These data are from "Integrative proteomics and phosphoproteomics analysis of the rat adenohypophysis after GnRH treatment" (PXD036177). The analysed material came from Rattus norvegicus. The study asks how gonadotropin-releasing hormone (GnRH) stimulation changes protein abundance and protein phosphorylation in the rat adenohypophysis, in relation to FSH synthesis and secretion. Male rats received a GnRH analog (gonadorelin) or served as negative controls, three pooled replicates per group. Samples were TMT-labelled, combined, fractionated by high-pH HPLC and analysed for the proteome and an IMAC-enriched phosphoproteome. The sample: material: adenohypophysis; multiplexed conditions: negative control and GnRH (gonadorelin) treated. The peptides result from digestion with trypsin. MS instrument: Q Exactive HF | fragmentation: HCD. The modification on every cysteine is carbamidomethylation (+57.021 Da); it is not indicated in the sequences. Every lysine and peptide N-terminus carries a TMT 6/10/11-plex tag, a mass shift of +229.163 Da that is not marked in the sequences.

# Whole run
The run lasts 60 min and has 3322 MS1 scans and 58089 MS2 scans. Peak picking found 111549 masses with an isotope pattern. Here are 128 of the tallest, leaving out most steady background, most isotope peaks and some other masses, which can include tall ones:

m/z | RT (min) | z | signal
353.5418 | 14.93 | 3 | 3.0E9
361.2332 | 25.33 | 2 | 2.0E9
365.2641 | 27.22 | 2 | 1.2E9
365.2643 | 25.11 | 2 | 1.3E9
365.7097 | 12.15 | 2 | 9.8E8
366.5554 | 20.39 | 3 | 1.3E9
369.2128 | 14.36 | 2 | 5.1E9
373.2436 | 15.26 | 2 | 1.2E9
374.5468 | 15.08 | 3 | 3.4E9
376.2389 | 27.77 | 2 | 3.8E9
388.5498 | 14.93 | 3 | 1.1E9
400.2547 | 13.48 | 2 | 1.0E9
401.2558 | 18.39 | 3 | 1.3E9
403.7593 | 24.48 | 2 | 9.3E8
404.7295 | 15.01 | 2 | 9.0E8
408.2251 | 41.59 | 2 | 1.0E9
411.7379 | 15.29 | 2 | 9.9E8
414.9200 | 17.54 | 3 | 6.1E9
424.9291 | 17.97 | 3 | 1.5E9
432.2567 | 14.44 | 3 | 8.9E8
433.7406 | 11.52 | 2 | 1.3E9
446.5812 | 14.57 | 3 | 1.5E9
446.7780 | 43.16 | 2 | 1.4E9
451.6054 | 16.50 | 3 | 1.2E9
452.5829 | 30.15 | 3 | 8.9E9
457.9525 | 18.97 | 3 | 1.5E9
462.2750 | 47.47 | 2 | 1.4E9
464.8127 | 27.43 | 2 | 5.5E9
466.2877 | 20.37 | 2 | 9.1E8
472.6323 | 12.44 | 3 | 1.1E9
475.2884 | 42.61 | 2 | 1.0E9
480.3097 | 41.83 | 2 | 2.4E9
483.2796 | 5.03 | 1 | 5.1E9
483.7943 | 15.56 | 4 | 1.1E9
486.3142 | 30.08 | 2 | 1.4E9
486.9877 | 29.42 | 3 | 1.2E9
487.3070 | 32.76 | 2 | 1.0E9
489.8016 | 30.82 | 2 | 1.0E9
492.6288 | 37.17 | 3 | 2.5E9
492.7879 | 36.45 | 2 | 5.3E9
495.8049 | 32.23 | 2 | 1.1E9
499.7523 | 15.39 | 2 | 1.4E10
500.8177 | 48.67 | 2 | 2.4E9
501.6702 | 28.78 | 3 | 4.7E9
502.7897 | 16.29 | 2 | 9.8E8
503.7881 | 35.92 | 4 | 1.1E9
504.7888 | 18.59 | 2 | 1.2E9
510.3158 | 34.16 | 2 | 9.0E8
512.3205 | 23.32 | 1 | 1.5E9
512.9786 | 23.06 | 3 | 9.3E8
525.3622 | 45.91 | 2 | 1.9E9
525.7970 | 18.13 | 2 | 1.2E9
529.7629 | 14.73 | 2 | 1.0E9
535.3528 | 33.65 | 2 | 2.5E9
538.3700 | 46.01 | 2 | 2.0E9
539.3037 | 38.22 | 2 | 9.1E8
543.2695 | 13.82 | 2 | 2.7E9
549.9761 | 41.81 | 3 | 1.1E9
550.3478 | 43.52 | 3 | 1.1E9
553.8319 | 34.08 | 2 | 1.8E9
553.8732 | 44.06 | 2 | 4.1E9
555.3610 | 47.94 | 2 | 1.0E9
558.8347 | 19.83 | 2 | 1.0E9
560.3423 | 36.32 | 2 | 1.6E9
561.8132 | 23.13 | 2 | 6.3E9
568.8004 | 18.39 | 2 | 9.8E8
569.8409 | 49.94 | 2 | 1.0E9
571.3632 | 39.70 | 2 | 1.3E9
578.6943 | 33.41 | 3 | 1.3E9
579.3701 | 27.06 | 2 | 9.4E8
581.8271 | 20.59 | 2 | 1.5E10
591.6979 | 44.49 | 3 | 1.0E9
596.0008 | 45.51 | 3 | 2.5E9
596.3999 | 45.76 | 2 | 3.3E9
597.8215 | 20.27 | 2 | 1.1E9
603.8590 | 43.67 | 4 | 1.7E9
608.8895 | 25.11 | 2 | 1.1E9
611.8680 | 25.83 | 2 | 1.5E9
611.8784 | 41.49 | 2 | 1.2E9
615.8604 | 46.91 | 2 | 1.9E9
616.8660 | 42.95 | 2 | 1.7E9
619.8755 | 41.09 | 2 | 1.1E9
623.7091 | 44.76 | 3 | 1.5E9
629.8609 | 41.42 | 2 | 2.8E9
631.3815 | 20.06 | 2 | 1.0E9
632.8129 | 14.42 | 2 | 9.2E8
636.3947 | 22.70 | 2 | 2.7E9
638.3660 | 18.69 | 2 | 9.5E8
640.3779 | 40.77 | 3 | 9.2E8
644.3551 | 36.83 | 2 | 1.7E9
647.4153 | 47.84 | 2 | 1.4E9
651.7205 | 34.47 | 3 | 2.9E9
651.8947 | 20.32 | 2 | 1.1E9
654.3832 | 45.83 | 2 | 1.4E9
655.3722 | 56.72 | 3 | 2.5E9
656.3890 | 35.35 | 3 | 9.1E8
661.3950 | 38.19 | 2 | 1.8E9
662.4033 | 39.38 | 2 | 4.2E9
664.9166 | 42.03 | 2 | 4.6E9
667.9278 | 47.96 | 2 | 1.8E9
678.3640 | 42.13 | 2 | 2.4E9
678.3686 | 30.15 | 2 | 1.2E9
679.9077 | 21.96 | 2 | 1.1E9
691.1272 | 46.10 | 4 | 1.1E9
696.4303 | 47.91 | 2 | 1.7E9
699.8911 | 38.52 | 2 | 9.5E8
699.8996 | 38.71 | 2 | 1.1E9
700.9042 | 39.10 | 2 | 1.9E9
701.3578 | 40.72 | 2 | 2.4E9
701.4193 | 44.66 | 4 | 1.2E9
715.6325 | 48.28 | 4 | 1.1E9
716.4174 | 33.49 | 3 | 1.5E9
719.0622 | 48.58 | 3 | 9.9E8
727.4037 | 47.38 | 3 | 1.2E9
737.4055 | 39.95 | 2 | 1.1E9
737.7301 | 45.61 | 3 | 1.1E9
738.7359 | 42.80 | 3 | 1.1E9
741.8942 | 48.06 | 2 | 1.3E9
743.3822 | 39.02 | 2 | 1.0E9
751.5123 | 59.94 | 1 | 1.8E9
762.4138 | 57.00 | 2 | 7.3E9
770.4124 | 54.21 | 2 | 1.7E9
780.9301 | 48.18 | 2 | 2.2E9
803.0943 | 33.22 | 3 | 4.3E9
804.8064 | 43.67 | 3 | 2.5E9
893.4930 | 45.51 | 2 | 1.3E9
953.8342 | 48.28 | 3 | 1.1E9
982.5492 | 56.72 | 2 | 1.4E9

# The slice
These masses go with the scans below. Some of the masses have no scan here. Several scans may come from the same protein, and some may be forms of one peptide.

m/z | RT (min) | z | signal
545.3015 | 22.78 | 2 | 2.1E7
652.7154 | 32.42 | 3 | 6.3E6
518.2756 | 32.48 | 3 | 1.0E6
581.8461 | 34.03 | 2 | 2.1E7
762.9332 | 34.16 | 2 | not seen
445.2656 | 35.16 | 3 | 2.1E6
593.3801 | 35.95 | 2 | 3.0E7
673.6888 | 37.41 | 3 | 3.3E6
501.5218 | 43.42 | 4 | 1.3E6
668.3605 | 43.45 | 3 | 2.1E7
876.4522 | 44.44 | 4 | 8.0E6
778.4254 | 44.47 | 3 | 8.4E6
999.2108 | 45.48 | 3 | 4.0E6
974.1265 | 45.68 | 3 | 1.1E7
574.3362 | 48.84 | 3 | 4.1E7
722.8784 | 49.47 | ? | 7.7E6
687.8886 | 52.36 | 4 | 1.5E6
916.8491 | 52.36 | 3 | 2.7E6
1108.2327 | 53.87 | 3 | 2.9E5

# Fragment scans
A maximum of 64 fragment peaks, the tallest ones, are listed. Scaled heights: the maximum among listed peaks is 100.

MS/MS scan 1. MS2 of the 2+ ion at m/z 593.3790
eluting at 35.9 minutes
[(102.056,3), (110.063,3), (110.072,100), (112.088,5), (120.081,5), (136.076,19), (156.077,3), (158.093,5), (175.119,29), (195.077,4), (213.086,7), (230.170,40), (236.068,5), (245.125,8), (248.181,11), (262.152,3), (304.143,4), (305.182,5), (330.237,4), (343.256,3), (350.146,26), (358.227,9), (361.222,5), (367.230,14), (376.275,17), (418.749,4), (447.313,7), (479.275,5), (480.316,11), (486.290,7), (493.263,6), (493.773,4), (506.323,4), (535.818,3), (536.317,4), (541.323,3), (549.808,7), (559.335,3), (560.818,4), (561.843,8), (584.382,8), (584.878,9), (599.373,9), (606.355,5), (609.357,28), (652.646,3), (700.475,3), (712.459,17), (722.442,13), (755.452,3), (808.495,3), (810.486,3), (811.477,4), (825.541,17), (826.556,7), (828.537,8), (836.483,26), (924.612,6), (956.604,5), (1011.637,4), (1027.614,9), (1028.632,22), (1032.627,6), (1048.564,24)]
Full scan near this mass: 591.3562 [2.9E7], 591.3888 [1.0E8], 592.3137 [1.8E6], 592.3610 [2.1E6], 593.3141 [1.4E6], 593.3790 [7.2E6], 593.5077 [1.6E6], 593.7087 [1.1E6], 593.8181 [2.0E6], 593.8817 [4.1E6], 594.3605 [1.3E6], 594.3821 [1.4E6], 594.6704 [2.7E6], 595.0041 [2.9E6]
Fragment assignments: y1 +R at 175.119, y2 +S at 262.152, y3 +V at 361.222, y6 +LLL at 700.475, y7 +Q at 828.537, b1 +Q at 358.227, b2 +Q at 486.290, b3 +L at 599.373, b4 +L at 712.459, b5 +L at 825.541, b6 +V at 924.612, b7 +S at 1011.637, y1-NH3 at 158.093, y2-NH3 at 245.125, a1 at 330.237, precursor-H2O++ at 584.382, imm R-NH3 at 112.088, tag ion at 230.170, precursor-H2O++ M+1 at 584.878
Proposed peptide: QQLLLVSR
Certainty: 99%

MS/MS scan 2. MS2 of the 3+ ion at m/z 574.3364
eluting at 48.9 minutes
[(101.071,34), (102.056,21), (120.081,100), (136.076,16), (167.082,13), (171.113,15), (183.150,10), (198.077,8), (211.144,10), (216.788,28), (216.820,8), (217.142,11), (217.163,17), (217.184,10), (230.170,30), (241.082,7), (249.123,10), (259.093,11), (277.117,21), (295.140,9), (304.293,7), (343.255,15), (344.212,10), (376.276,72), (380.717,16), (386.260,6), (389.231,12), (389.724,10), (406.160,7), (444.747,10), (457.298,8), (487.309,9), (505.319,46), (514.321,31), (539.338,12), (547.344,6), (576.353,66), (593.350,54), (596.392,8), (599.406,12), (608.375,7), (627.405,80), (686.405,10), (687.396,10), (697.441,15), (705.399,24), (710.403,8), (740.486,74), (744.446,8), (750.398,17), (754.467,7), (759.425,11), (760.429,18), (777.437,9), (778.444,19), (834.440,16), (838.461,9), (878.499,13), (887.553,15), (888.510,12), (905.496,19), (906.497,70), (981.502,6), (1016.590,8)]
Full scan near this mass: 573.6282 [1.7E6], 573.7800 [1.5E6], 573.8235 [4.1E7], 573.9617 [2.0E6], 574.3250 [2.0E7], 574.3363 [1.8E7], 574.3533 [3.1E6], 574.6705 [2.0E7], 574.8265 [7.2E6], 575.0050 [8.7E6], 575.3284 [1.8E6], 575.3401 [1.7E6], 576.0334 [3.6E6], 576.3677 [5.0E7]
Fragment assignments: y1 +K at 376.276, y2 +E at 505.319, y3 +A at 576.353, y4 +E at 705.399, y5 +E at 834.440, y6 +F at 981.502, b1 +N at 344.212, b2 +I at 457.298, b3 +G at 514.321, b4 +I at 627.405, b5 +L at 740.486, b6 +F at 887.553, b7 +E at 1016.590, y2-H2O at 487.309, y4-H2O at 687.396, a4 at 599.406, IG internal at 171.113, EE-H2O internal at 241.082, FE-CO internal at 249.123, EE internal at 259.093, FE internal at 277.117, FEE internal at 406.160, imm E at 102.056, imm F at 120.081, tag ion at 230.170
Proposed peptide: NIGILFEEAEK
Certainty: 99%

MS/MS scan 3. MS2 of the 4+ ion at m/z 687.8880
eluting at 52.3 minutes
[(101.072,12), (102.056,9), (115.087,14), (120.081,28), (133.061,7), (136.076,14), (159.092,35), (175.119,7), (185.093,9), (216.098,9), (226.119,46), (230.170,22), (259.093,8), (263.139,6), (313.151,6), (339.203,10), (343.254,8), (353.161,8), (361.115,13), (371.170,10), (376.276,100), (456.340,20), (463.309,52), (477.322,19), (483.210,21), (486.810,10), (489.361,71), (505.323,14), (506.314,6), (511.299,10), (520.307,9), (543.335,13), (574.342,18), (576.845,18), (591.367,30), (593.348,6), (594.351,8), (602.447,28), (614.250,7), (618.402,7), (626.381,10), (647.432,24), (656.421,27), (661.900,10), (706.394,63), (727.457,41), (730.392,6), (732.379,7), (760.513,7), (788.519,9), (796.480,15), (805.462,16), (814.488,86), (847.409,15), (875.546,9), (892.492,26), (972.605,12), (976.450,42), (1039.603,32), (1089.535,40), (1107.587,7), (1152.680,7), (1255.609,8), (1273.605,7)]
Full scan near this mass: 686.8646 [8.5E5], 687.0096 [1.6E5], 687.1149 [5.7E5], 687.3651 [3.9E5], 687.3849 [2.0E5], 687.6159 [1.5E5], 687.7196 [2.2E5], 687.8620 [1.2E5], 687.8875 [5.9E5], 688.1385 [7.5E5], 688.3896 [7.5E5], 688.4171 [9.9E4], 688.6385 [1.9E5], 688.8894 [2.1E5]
Fragment assignments: y1 +K at 376.276, y2 +S at 463.309, y3 +Q at 591.367, y4 +D at 706.394, y5 +V at 805.462, y6 +S at 892.492, y8 +SQ at 1107.587, b1 +L at 343.254, b3 +EA at 543.335, b4 +L at 656.421, b5 +A at 727.457, b6 +S at 814.488, b8 +PQ at 1039.603, b9 +I at 1152.680, y3-NH3 at 574.342, b6-H2O at 796.480, SP internal at 185.093, SQ internal at 216.098, PQ internal at 226.119, SPQ internal at 313.151, PQI internal at 339.203, imm Q at 101.072, imm E at 102.056, imm F at 120.081, tag ion at 230.170
Proposed peptide: LEALASPQIVAAFTSQSVDQSK
Certainty: 99%
Probable co-eluting peptide: LMEEDELPSWIIK (3+), giving y2 at 489.361, y3 at 602.447, b4 at 732.379, b5 at 847.409, y6 at 972.605, b6 at 976.450, b7 at 1089.535

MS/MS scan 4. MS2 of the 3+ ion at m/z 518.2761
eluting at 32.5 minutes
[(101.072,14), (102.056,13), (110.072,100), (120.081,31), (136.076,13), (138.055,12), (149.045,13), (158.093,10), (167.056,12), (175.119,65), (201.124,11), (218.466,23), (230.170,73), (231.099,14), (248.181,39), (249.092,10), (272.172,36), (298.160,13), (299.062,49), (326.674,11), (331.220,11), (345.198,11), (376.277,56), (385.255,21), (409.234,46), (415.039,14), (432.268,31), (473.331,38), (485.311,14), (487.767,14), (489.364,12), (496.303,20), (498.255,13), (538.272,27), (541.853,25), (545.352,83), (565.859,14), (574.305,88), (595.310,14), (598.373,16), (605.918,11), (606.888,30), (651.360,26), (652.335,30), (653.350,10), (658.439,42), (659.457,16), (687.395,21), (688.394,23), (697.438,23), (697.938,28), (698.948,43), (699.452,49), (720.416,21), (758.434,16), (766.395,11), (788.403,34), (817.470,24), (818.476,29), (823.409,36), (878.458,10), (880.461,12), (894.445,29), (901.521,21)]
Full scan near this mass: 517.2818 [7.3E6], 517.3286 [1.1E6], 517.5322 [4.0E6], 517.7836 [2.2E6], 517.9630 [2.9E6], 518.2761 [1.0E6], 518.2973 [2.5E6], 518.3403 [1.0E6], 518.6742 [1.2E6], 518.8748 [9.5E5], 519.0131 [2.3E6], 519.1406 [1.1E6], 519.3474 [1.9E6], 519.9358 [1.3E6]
Fragment assignments: y1 +R at 175.119, y3 +HW at 498.255, y4 +P at 595.310, y4++ at 298.160, y5 +G at 652.335, y5++ at 326.674, y7 +DL at 880.461, b1 +T at 331.220, b5 at 788.403, y1-NH3 at 158.093, imm H at 110.072, tag ion at 230.170
Proposed peptide: TLN[+0.9840]NDLGPHWR
Certainty: 15%
Other contenders: TLNN[+0.9840]DLGPHWR (15%)

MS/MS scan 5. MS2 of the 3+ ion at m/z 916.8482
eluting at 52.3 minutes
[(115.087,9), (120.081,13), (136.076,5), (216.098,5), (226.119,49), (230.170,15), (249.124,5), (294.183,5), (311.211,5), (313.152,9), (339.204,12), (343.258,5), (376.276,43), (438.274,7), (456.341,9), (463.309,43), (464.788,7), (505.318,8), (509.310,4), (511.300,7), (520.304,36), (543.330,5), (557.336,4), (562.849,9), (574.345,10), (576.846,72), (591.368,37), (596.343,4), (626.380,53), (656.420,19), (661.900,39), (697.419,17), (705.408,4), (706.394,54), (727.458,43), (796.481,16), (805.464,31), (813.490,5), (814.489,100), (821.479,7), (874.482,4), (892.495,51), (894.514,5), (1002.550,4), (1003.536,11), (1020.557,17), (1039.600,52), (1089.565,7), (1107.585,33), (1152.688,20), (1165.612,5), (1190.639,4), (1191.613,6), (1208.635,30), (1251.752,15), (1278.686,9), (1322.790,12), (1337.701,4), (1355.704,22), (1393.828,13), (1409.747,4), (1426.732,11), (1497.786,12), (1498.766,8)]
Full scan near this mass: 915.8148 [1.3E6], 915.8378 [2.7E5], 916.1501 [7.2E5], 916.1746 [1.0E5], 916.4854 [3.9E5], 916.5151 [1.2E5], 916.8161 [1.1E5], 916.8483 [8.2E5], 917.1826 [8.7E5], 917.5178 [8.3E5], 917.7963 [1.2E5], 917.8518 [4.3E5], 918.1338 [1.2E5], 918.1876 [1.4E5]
Same neutral mass as scan 3, in a different charge state and at about the same time. The peaks in common include that scan's b9, y1, y2, y3, y4, y5, y6 and y8.
Fragment assignments: y1 +K at 376.276, y2 +S at 463.309, y3 +Q at 591.368, y4 +D at 706.394, y5 +V at 805.464, y6 +S at 892.495, y7 +Q at 1020.557, y8 +S at 1107.585, y9 +T at 1208.635, y10 +F at 1355.704, y11 +A at 1426.732, y12 +A at 1497.786, b1 +L at 343.258, b3 +EA at 543.330, b4 +L at 656.420, b5 +A at 727.458, b6 +S at 814.489, b8 +PQ at 1039.600, b9 +I at 1152.688, b10 +V at 1251.752, b11 +A at 1322.790, b12 +A at 1393.828, y3-NH3 at 574.345, y6-H2O at 874.482, y7-H2O at 1002.550, y7-NH3 at 1003.536, y9-NH3 at 1191.613, y10-H2O at 1337.701, b6-H2O at 796.481, SQ internal at 216.098, PQ internal at 226.119, FT internal at 249.124, SPQ internal at 313.152, PQI internal at 339.204, PQIV internal at 438.274, PQIVA internal at 509.310, imm F at 120.081, tag ion at 230.170
Proposed peptide: LEALASPQIVAAFTSQSVDQSK
Certainty: 99%

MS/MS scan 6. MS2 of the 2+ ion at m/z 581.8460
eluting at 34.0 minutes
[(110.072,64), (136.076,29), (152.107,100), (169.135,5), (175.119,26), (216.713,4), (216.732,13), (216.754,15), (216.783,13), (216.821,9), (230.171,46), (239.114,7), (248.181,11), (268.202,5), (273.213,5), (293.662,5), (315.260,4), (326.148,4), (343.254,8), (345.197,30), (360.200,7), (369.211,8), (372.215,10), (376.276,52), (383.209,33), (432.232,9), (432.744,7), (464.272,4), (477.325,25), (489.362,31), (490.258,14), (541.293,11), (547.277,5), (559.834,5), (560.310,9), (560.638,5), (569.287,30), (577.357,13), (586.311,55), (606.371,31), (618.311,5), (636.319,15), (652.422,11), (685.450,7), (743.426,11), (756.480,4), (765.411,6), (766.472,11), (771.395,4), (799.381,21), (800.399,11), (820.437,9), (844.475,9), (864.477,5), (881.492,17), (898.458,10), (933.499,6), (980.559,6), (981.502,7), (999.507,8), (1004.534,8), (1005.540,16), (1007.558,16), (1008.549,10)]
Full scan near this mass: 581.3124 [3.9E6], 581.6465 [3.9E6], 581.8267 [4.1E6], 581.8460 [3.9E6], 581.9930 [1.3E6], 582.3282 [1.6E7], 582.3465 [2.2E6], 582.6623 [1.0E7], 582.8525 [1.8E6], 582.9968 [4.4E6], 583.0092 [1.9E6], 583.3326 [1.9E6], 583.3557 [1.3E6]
Fragment assignments: y1 +R at 175.119, y8 at 820.437, b1 +L at 343.254, b5 at 685.450, b6 +A at 756.480, a1 at 315.260, tag ion at 230.171
Proposed peptide: LAATVATMR
Certainty: 90%

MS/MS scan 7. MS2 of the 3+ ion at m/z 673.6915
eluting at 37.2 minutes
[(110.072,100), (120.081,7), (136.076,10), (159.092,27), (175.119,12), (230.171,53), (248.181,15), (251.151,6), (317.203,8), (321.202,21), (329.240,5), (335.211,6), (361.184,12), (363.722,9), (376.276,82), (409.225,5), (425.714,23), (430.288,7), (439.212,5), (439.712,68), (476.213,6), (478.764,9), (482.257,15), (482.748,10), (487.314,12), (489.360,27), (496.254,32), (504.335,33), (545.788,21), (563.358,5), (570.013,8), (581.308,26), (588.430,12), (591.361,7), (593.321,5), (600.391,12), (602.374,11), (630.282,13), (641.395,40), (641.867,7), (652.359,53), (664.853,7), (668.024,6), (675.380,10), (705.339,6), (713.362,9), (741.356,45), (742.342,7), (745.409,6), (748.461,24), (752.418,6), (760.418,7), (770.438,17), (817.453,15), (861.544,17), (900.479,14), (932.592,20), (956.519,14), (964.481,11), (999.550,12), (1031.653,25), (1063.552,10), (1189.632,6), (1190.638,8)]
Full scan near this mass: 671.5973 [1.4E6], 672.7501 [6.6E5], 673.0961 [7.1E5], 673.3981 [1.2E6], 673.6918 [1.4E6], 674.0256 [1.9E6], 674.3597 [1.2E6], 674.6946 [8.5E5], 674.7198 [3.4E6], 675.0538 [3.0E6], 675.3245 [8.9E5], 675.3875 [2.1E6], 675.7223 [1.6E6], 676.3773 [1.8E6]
Fragment assignments: y1 +K at 376.276, y2 +Q at 504.335, y3 +H at 641.395, y3++ at 321.202, y4 +E at 770.438, y5 +W at 956.519, y5++ at 478.764, b1 +S at 317.203, b2 +L at 430.288, b3 +G at 487.314, b4 +L at 600.391, b5 +C at 760.418, b6 +G at 817.453, b7 +M[+15.9949] at 964.481, b8 +V at 1063.552, b7-CH4SO at 900.479, b8-CH4SO at 999.550, precursor-CH4SO+++ at 652.359, imm H at 110.072, imm W at 159.092, tag ion at 230.171
Proposed peptide: SLGLCGM[+15.9949]VWEHQK
Certainty: 99%

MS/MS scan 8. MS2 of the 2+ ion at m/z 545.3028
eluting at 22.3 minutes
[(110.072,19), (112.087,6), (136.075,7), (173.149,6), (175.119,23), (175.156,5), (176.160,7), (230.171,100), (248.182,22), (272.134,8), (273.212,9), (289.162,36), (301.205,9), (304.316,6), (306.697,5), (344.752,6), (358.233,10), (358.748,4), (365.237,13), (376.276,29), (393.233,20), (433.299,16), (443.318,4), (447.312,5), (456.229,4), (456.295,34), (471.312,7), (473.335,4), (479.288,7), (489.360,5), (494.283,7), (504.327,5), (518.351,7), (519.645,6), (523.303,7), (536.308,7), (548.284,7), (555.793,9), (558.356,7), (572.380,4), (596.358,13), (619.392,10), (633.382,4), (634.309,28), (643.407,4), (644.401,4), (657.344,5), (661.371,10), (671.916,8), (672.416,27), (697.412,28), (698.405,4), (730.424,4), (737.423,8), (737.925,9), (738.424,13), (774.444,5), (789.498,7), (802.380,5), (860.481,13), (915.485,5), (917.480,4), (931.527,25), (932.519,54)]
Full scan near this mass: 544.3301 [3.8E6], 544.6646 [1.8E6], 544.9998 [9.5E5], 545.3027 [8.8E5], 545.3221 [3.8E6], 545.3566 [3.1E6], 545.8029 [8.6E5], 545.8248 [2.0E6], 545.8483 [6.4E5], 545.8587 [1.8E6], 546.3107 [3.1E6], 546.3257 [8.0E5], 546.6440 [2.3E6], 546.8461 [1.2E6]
Fragment assignments: no ion series assigned
Proposed peptide: unidentified

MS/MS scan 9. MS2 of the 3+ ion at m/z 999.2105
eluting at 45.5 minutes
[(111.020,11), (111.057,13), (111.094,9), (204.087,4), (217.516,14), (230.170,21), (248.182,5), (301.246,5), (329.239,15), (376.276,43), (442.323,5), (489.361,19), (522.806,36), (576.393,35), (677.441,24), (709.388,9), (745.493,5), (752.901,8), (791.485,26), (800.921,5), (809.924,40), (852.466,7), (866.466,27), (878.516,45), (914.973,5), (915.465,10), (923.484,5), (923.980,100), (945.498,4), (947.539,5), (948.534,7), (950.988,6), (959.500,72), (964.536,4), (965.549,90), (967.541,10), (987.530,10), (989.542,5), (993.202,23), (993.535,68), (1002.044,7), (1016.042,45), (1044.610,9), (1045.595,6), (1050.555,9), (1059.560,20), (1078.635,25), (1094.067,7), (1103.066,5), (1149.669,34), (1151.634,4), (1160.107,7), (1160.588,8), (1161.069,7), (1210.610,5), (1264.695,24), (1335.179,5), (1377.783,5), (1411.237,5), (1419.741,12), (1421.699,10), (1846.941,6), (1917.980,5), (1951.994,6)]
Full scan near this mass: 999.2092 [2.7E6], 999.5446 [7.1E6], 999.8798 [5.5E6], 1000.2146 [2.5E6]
Fragment assignments: y1 +K at 376.276, y2 +L at 489.361, y3 +S at 576.393, y4 +T at 677.441, y5 +N at 791.485, y6 +S at 878.516, y7 +S at 965.549, y8 +L at 1078.635, y9 +A at 1149.669, y10 +D at 1264.695, y11 +L at 1377.783, b1 +V at 329.239, b2 +L at 442.323, b4 +FR at 745.493, b7 +PSD at 1044.610, b7++ at 522.806, b11++ at 709.388, b12++ +S at 752.901, b13++ +N at 809.924, b14++ +L at 866.466, b15 +D at 1846.941, b15++ at 923.980, b16 +A at 1917.980, b16++ at 959.500, b17++ +L at 1016.042, b18++ +S at 1059.560, b19++ +S at 1103.066, b21++ +NT at 1210.610, y7-H2O at 947.539, b13-H2O++ at 800.921, b15-H2O++ at 914.973, b15-NH3++ at 915.465, b16-NH3++ at 950.988, b18-H2O++ at 1050.555, b19-H2O++ at 1094.067, a1 at 301.246, precursor-H2O+++ at 993.202, precursor-NH3+++ at 993.535, tag ion at 230.170
Proposed peptide: VLFRPSDATNSSNLDALSSNTSLK
Certainty: 99%

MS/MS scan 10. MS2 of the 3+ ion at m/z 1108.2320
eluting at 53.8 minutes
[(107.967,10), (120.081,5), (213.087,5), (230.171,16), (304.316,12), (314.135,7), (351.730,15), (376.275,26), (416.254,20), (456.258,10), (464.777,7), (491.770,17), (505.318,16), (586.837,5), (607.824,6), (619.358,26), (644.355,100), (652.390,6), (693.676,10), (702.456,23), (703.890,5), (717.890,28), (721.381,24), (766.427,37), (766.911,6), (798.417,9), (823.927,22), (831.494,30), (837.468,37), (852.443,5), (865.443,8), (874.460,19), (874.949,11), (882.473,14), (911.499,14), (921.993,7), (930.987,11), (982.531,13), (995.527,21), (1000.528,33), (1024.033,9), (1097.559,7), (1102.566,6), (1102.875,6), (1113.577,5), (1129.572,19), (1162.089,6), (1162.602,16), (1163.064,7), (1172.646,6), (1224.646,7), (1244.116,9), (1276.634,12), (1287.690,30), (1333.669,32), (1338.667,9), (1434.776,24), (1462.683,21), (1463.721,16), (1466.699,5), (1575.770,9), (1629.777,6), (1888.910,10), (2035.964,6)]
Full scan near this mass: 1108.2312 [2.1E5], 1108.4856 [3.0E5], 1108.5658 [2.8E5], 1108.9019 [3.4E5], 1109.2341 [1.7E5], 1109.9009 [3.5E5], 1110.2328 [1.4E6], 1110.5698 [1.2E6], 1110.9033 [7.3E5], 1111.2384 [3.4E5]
Fragment assignments: y1 +K at 376.275, y2 +E at 505.318, y3 +N at 619.358, y4 +F at 766.427, y5 +A at 837.468, y6 +Y at 1000.528, y7 +E at 1129.572, y8 +F at 1276.634, y9 +G at 1333.669, y10 +E at 1462.683, y11 +L at 1575.770, y14 +PDT at 1888.910, y15 +F at 2035.964, b2 +KD at 702.456, b2++ at 351.730, b3 +E at 831.494, b3++ at 416.254, b4++ +P at 464.777, b6++ +PF at 586.837, b7 +D at 1287.690, b7++ at 644.355, b8 +F at 1434.776, b8++ at 717.890, b10++ +PD at 823.927, b11++ +T at 874.460, b12++ +L at 930.987, b13++ +E at 995.527, b14++ +G at 1024.033, b15++ +F at 1097.559, b16++ +E at 1162.089, y6-H2O at 982.531, y6-H2O++ at 491.770, b4-NH3++ at 456.258, b11-H2O++ at 865.443, b12-H2O++ at 921.993, precursor-NH3+++ at 1102.566, PD internal at 213.087, PDT internal at 314.135, imm F at 120.081, tag ion at 230.171
Proposed peptide: KDEPPFDFPDTLEGFEYAFNEK
Certainty: 99%

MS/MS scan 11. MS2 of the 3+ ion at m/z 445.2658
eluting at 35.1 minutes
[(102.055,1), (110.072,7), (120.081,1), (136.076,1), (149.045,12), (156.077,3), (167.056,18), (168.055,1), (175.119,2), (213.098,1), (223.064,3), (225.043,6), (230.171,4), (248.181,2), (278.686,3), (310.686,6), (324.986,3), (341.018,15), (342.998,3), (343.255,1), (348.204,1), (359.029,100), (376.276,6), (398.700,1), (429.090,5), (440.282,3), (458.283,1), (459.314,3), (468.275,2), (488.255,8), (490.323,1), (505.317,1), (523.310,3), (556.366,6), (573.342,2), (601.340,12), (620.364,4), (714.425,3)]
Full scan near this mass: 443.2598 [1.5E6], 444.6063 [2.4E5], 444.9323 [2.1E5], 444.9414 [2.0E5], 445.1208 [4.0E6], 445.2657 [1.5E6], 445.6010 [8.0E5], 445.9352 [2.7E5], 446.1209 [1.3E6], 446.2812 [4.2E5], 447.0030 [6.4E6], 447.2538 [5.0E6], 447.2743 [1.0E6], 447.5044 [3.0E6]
Fragment assignments: y1 +K at 376.276, y2 +M[+15.9949] at 523.310, y3 +P at 620.364, y3++ at 310.686, b2 +EE at 488.255, b3 +L at 601.340, b4 +L at 714.425, y2-CH4SO at 459.314, y3-CH4SO at 556.366, y3-CH4SO++ at 278.686, a3 at 573.342, imm E at 102.055, tag ion at 230.171
Proposed peptide: EELLPM[+15.9949]K
Certainty: 99%

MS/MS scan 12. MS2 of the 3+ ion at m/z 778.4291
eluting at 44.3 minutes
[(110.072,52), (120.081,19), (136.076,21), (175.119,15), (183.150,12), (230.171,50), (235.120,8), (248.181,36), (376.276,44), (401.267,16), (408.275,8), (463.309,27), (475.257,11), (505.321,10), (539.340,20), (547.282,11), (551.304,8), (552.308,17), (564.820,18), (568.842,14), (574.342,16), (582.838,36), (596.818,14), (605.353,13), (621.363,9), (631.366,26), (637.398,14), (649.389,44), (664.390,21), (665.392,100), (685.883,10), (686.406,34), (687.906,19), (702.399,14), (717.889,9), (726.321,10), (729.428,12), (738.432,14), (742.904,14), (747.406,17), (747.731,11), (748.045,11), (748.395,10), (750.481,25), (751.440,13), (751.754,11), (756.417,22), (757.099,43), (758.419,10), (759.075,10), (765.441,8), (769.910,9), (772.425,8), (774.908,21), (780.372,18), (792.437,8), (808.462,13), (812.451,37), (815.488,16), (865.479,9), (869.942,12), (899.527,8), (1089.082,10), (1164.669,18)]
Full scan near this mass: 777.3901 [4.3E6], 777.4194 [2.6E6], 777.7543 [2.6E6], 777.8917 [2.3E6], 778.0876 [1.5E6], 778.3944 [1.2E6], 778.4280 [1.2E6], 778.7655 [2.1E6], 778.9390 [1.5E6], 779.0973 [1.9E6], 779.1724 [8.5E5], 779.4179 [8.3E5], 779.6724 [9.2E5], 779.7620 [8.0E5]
Fragment assignments: y1 +K at 376.276, y2 +Y at 539.340, y3 +F at 686.406, y5 +NV at 899.527, b3++ +VKD at 401.267, b6++ +M[+15.9949]ED at 596.818, b8++ +LE at 717.889, b9++ +N at 774.908, precursor-CH4SO+++ at 757.099, precursor-H2O+++ at 772.425, imm F at 120.081, imm Y at 136.076, tag ion at 230.171
Proposed peptide: VKDM[+15.9949]EDLENVFYK
Certainty: 99%

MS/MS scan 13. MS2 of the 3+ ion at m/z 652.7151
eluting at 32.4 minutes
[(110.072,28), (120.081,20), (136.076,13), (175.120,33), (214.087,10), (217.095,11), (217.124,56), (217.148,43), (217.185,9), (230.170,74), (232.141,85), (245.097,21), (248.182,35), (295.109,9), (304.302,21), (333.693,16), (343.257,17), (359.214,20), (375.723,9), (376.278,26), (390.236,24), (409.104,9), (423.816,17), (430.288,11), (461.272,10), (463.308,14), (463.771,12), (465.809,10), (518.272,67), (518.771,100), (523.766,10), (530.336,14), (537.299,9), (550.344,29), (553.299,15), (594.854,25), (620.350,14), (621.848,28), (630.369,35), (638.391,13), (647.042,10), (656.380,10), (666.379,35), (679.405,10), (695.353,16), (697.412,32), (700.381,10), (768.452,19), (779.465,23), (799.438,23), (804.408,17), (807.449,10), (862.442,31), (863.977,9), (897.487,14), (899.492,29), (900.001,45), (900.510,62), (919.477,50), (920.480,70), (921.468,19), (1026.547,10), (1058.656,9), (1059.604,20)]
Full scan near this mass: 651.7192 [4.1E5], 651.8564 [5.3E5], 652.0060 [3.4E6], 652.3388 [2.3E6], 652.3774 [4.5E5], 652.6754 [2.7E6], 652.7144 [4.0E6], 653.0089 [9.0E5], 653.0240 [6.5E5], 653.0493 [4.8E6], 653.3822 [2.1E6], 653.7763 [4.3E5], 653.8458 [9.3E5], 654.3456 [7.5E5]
Fragment assignments: y1 +K at 376.278, y2 +S at 463.308, y3 +S at 550.344, y4 +F at 697.412, y5 +A at 768.452, y6 +E at 897.487, y7 +E at 1026.547, y10++ +KTE at 807.449, b1 +I at 343.257, b4++ +KTE at 465.809, b5++ +E at 530.336, b6++ +E at 594.854, b7++ +A at 630.369, y4-H2O at 679.405, y5-H2O++ at 375.723, precursor-NH3+++ at 647.042, imm F at 120.081, tag ion at 230.170
Proposed peptide: IKTEEEAFSSK
Certainty: 99%

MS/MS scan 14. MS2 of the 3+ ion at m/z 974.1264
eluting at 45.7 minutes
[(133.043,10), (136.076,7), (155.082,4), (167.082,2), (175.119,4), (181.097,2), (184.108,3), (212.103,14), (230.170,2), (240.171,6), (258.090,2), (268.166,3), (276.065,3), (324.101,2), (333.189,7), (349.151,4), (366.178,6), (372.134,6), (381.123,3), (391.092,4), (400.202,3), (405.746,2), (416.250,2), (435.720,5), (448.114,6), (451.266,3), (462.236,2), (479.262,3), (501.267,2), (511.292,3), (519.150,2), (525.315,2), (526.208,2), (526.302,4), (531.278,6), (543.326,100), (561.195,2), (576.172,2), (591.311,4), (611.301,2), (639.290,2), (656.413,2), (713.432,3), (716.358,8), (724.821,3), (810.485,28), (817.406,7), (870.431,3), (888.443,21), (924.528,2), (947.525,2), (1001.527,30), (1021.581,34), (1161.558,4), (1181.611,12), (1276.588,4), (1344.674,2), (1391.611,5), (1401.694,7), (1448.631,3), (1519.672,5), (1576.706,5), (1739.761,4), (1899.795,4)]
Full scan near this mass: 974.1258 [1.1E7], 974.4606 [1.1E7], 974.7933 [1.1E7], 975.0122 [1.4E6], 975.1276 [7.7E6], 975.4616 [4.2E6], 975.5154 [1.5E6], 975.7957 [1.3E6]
Fragment assignments: y1 +R at 175.119, y3 +GT at 333.189, y5 +PI at 543.326, y6 +I at 656.413, y7 +G at 713.432, y8 +P at 810.485, y8++ at 405.746, y9 +N at 924.528, y10 +P at 1021.581, y10++ at 511.292, y11 +C at 1181.611, y11++ at 591.311, y12 +Y at 1344.674, y13 +G at 1401.694, b1 +W at 416.250, b2 +D at 531.278, b4 +GQ at 716.358, b5 +T at 817.406, b6 +A at 888.443, b7 +I at 1001.527, b8 +C at 1161.558, b9 +D at 1276.588, b10 +D at 1391.611, b11 +G at 1448.631, b12 +A at 1519.672, b13 +G at 1576.706, b14 +Y at 1739.761, b15 +C at 1899.795, y5-H2O at 525.315, y5-NH3 at 526.302, b6-H2O at 870.431, PG internal at 155.082, PN-CO internal at 184.108, PN internal at 212.103, CP internal at 258.090, PGI internal at 268.166, CD internal at 276.065, YC internal at 324.101, GAGY internal at 349.151, PNPG internal at 366.178, CPN internal at 372.134, GYC internal at 381.123, CDD internal at 391.092, CDDG internal at 448.114, PNPGI internal at 479.262, imm C(cam) at 133.043, imm Y at 136.076, tag ion at 230.170
Proposed peptide: WDGQTAICDDGAGYCPNPGIPIGTR
Certainty: 99%

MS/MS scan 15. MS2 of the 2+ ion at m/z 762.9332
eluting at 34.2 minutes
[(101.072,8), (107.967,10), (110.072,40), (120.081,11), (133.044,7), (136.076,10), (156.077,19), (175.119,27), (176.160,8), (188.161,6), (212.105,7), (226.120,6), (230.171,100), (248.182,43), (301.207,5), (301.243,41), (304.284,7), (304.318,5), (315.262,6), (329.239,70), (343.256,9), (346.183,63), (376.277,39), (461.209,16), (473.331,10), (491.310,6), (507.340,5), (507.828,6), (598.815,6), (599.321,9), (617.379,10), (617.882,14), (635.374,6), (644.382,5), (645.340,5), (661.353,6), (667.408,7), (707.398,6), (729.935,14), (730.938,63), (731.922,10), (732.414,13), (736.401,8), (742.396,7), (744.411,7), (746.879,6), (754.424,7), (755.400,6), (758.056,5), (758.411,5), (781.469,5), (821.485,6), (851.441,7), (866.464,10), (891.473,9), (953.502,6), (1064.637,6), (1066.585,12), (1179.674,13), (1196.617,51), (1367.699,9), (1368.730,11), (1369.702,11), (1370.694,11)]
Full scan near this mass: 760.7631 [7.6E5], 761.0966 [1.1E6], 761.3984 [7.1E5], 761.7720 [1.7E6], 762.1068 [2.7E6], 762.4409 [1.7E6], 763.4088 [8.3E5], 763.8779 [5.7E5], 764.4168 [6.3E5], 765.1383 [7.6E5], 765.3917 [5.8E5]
Fragment assignments: y1 +R at 175.119, y3 +GN at 346.183, y4 +N[+0.9840] at 461.209, y6 +AL at 645.340, y7 +V at 744.411, y8 +F at 891.473, y11 +PAH at 1196.617, y11++ at 598.815, b1 +V at 329.239, b5 at 781.469, b8 +VAL at 1064.637, b9 +N[+0.9840] at 1179.674, a1 at 301.243, precursor-NH3++ at 754.424, imm H at 110.072, imm F at 120.081, tag ion at 230.171, y11++ M+1 at 599.321
Proposed peptide: VPAHFVALN[+0.9840]GNR
Certainty: 99%

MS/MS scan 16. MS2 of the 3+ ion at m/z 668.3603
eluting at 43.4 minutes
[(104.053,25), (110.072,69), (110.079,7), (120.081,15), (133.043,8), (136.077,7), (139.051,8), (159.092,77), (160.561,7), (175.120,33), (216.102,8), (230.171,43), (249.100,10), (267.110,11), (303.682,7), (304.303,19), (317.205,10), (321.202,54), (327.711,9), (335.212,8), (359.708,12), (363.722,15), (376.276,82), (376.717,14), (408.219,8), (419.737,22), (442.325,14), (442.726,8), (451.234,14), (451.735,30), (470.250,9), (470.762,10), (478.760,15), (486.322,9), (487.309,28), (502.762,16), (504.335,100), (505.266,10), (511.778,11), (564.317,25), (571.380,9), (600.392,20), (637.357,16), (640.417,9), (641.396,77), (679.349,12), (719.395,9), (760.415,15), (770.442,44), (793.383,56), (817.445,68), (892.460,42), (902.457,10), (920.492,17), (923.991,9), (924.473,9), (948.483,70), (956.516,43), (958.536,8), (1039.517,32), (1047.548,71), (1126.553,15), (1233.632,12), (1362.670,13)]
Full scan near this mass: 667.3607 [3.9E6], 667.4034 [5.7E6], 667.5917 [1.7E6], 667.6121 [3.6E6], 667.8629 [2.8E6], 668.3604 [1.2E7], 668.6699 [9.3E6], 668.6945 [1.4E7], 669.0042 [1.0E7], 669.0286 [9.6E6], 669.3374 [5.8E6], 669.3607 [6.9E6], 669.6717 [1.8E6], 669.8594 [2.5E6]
Compared with scan 7, the neutral mass is about 15.99 Da lighter. Shared peaks include scan 7's b6, y1, y2, y3, y3++, y4, y5 and y5++. Shifted by that mass: scan 7's b7 to 948.483, b8 to 1047.548.
Fragment assignments: y1 +K at 376.276, y2 +Q at 504.335, y3 +H at 641.396, y3++ at 321.202, y4 +E at 770.442, y5 +W at 956.516, y5++ at 478.760, b1 +S at 317.205, b3 +LG at 487.309, b4 +L at 600.392, b5 +C at 760.415, b6 +G at 817.445, b7 +M at 948.483, b8 +V at 1047.548, b9 +W at 1233.632, b10 +E at 1362.670, y2-H2O at 486.322, y4-H2O++ at 376.717, y5-NH3++ at 470.250, a7 at 920.492, EH-H2O internal at 249.100, EH internal at 267.110, imm M at 104.053, imm H at 110.072, imm C(cam) at 133.043, imm W at 159.092, tag ion at 230.171
Proposed peptide: SLGLCGMVWEHQK
Certainty: 99%

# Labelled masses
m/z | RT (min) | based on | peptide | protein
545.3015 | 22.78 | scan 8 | unknown | -
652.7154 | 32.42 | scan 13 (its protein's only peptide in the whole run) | IKTEEEAFSSK | Dcun1d4 (rests on one peptide)
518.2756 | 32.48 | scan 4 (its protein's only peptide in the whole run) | TLN[+0.9840]NDLGPHWR (only a guess) | Coq8a, if the peptide is right (rests on one peptide)
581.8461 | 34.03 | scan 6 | LAATVATMR | Cog7
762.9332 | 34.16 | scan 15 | VPAHFVALN[+0.9840]GNR | Complement C2 (Q7TP05)
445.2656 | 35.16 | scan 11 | EELLPM[+15.9949]K | Complement C2 (Q7TP05)
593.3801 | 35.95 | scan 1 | QQLLLVSR | Cog7
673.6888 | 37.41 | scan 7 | SLGLCGM[+15.9949]VWEHQK | Complement C2 (Q7TP05)
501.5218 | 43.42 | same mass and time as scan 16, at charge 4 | SLGLCGMVWEHQK | Complement C2 (Q7TP05)
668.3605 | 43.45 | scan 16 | SLGLCGMVWEHQK | Complement C2 (Q7TP05)
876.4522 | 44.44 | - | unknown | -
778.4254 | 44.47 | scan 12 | VKDM[+15.9949]EDLENVFYK | Complement C2 (Q7TP05)
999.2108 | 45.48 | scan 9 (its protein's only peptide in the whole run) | VLFRPSDATNSSNLDALSSNTSLK | Mmgt1 (rests on one peptide)
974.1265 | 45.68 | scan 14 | WDGQTAICDDGAGYCPNPGIPIGTR | Complement C2 (Q7TP05)
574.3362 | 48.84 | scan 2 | NIGILFEEAEK | Lamb1
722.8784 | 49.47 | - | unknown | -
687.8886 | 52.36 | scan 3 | LEALASPQIVAAFTSQSVDQSK | Cog7
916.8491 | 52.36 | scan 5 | LEALASPQIVAAFTSQSVDQSK | Cog7
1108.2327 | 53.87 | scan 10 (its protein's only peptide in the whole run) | KDEPPFDFPDTLEGFEYAFNEK | Arb2a (rests on one peptide)

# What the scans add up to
- Scans 1, 3, 5 and 6: 3 peptides of Conserved oligomeric Golgi complex subunit 7 (Cog7, Q3T1G7). These scans cover residues 184-205, 592-599 and 758-766 of its 770 residues.
- Scans 7, 11, 12, 14, 15 and 16: 5 peptides of Complement C2 (Q7TP05). These scans cover residues 385-396, 503-527, 807-819, 826-838 and 972-978 of its 1116 residues.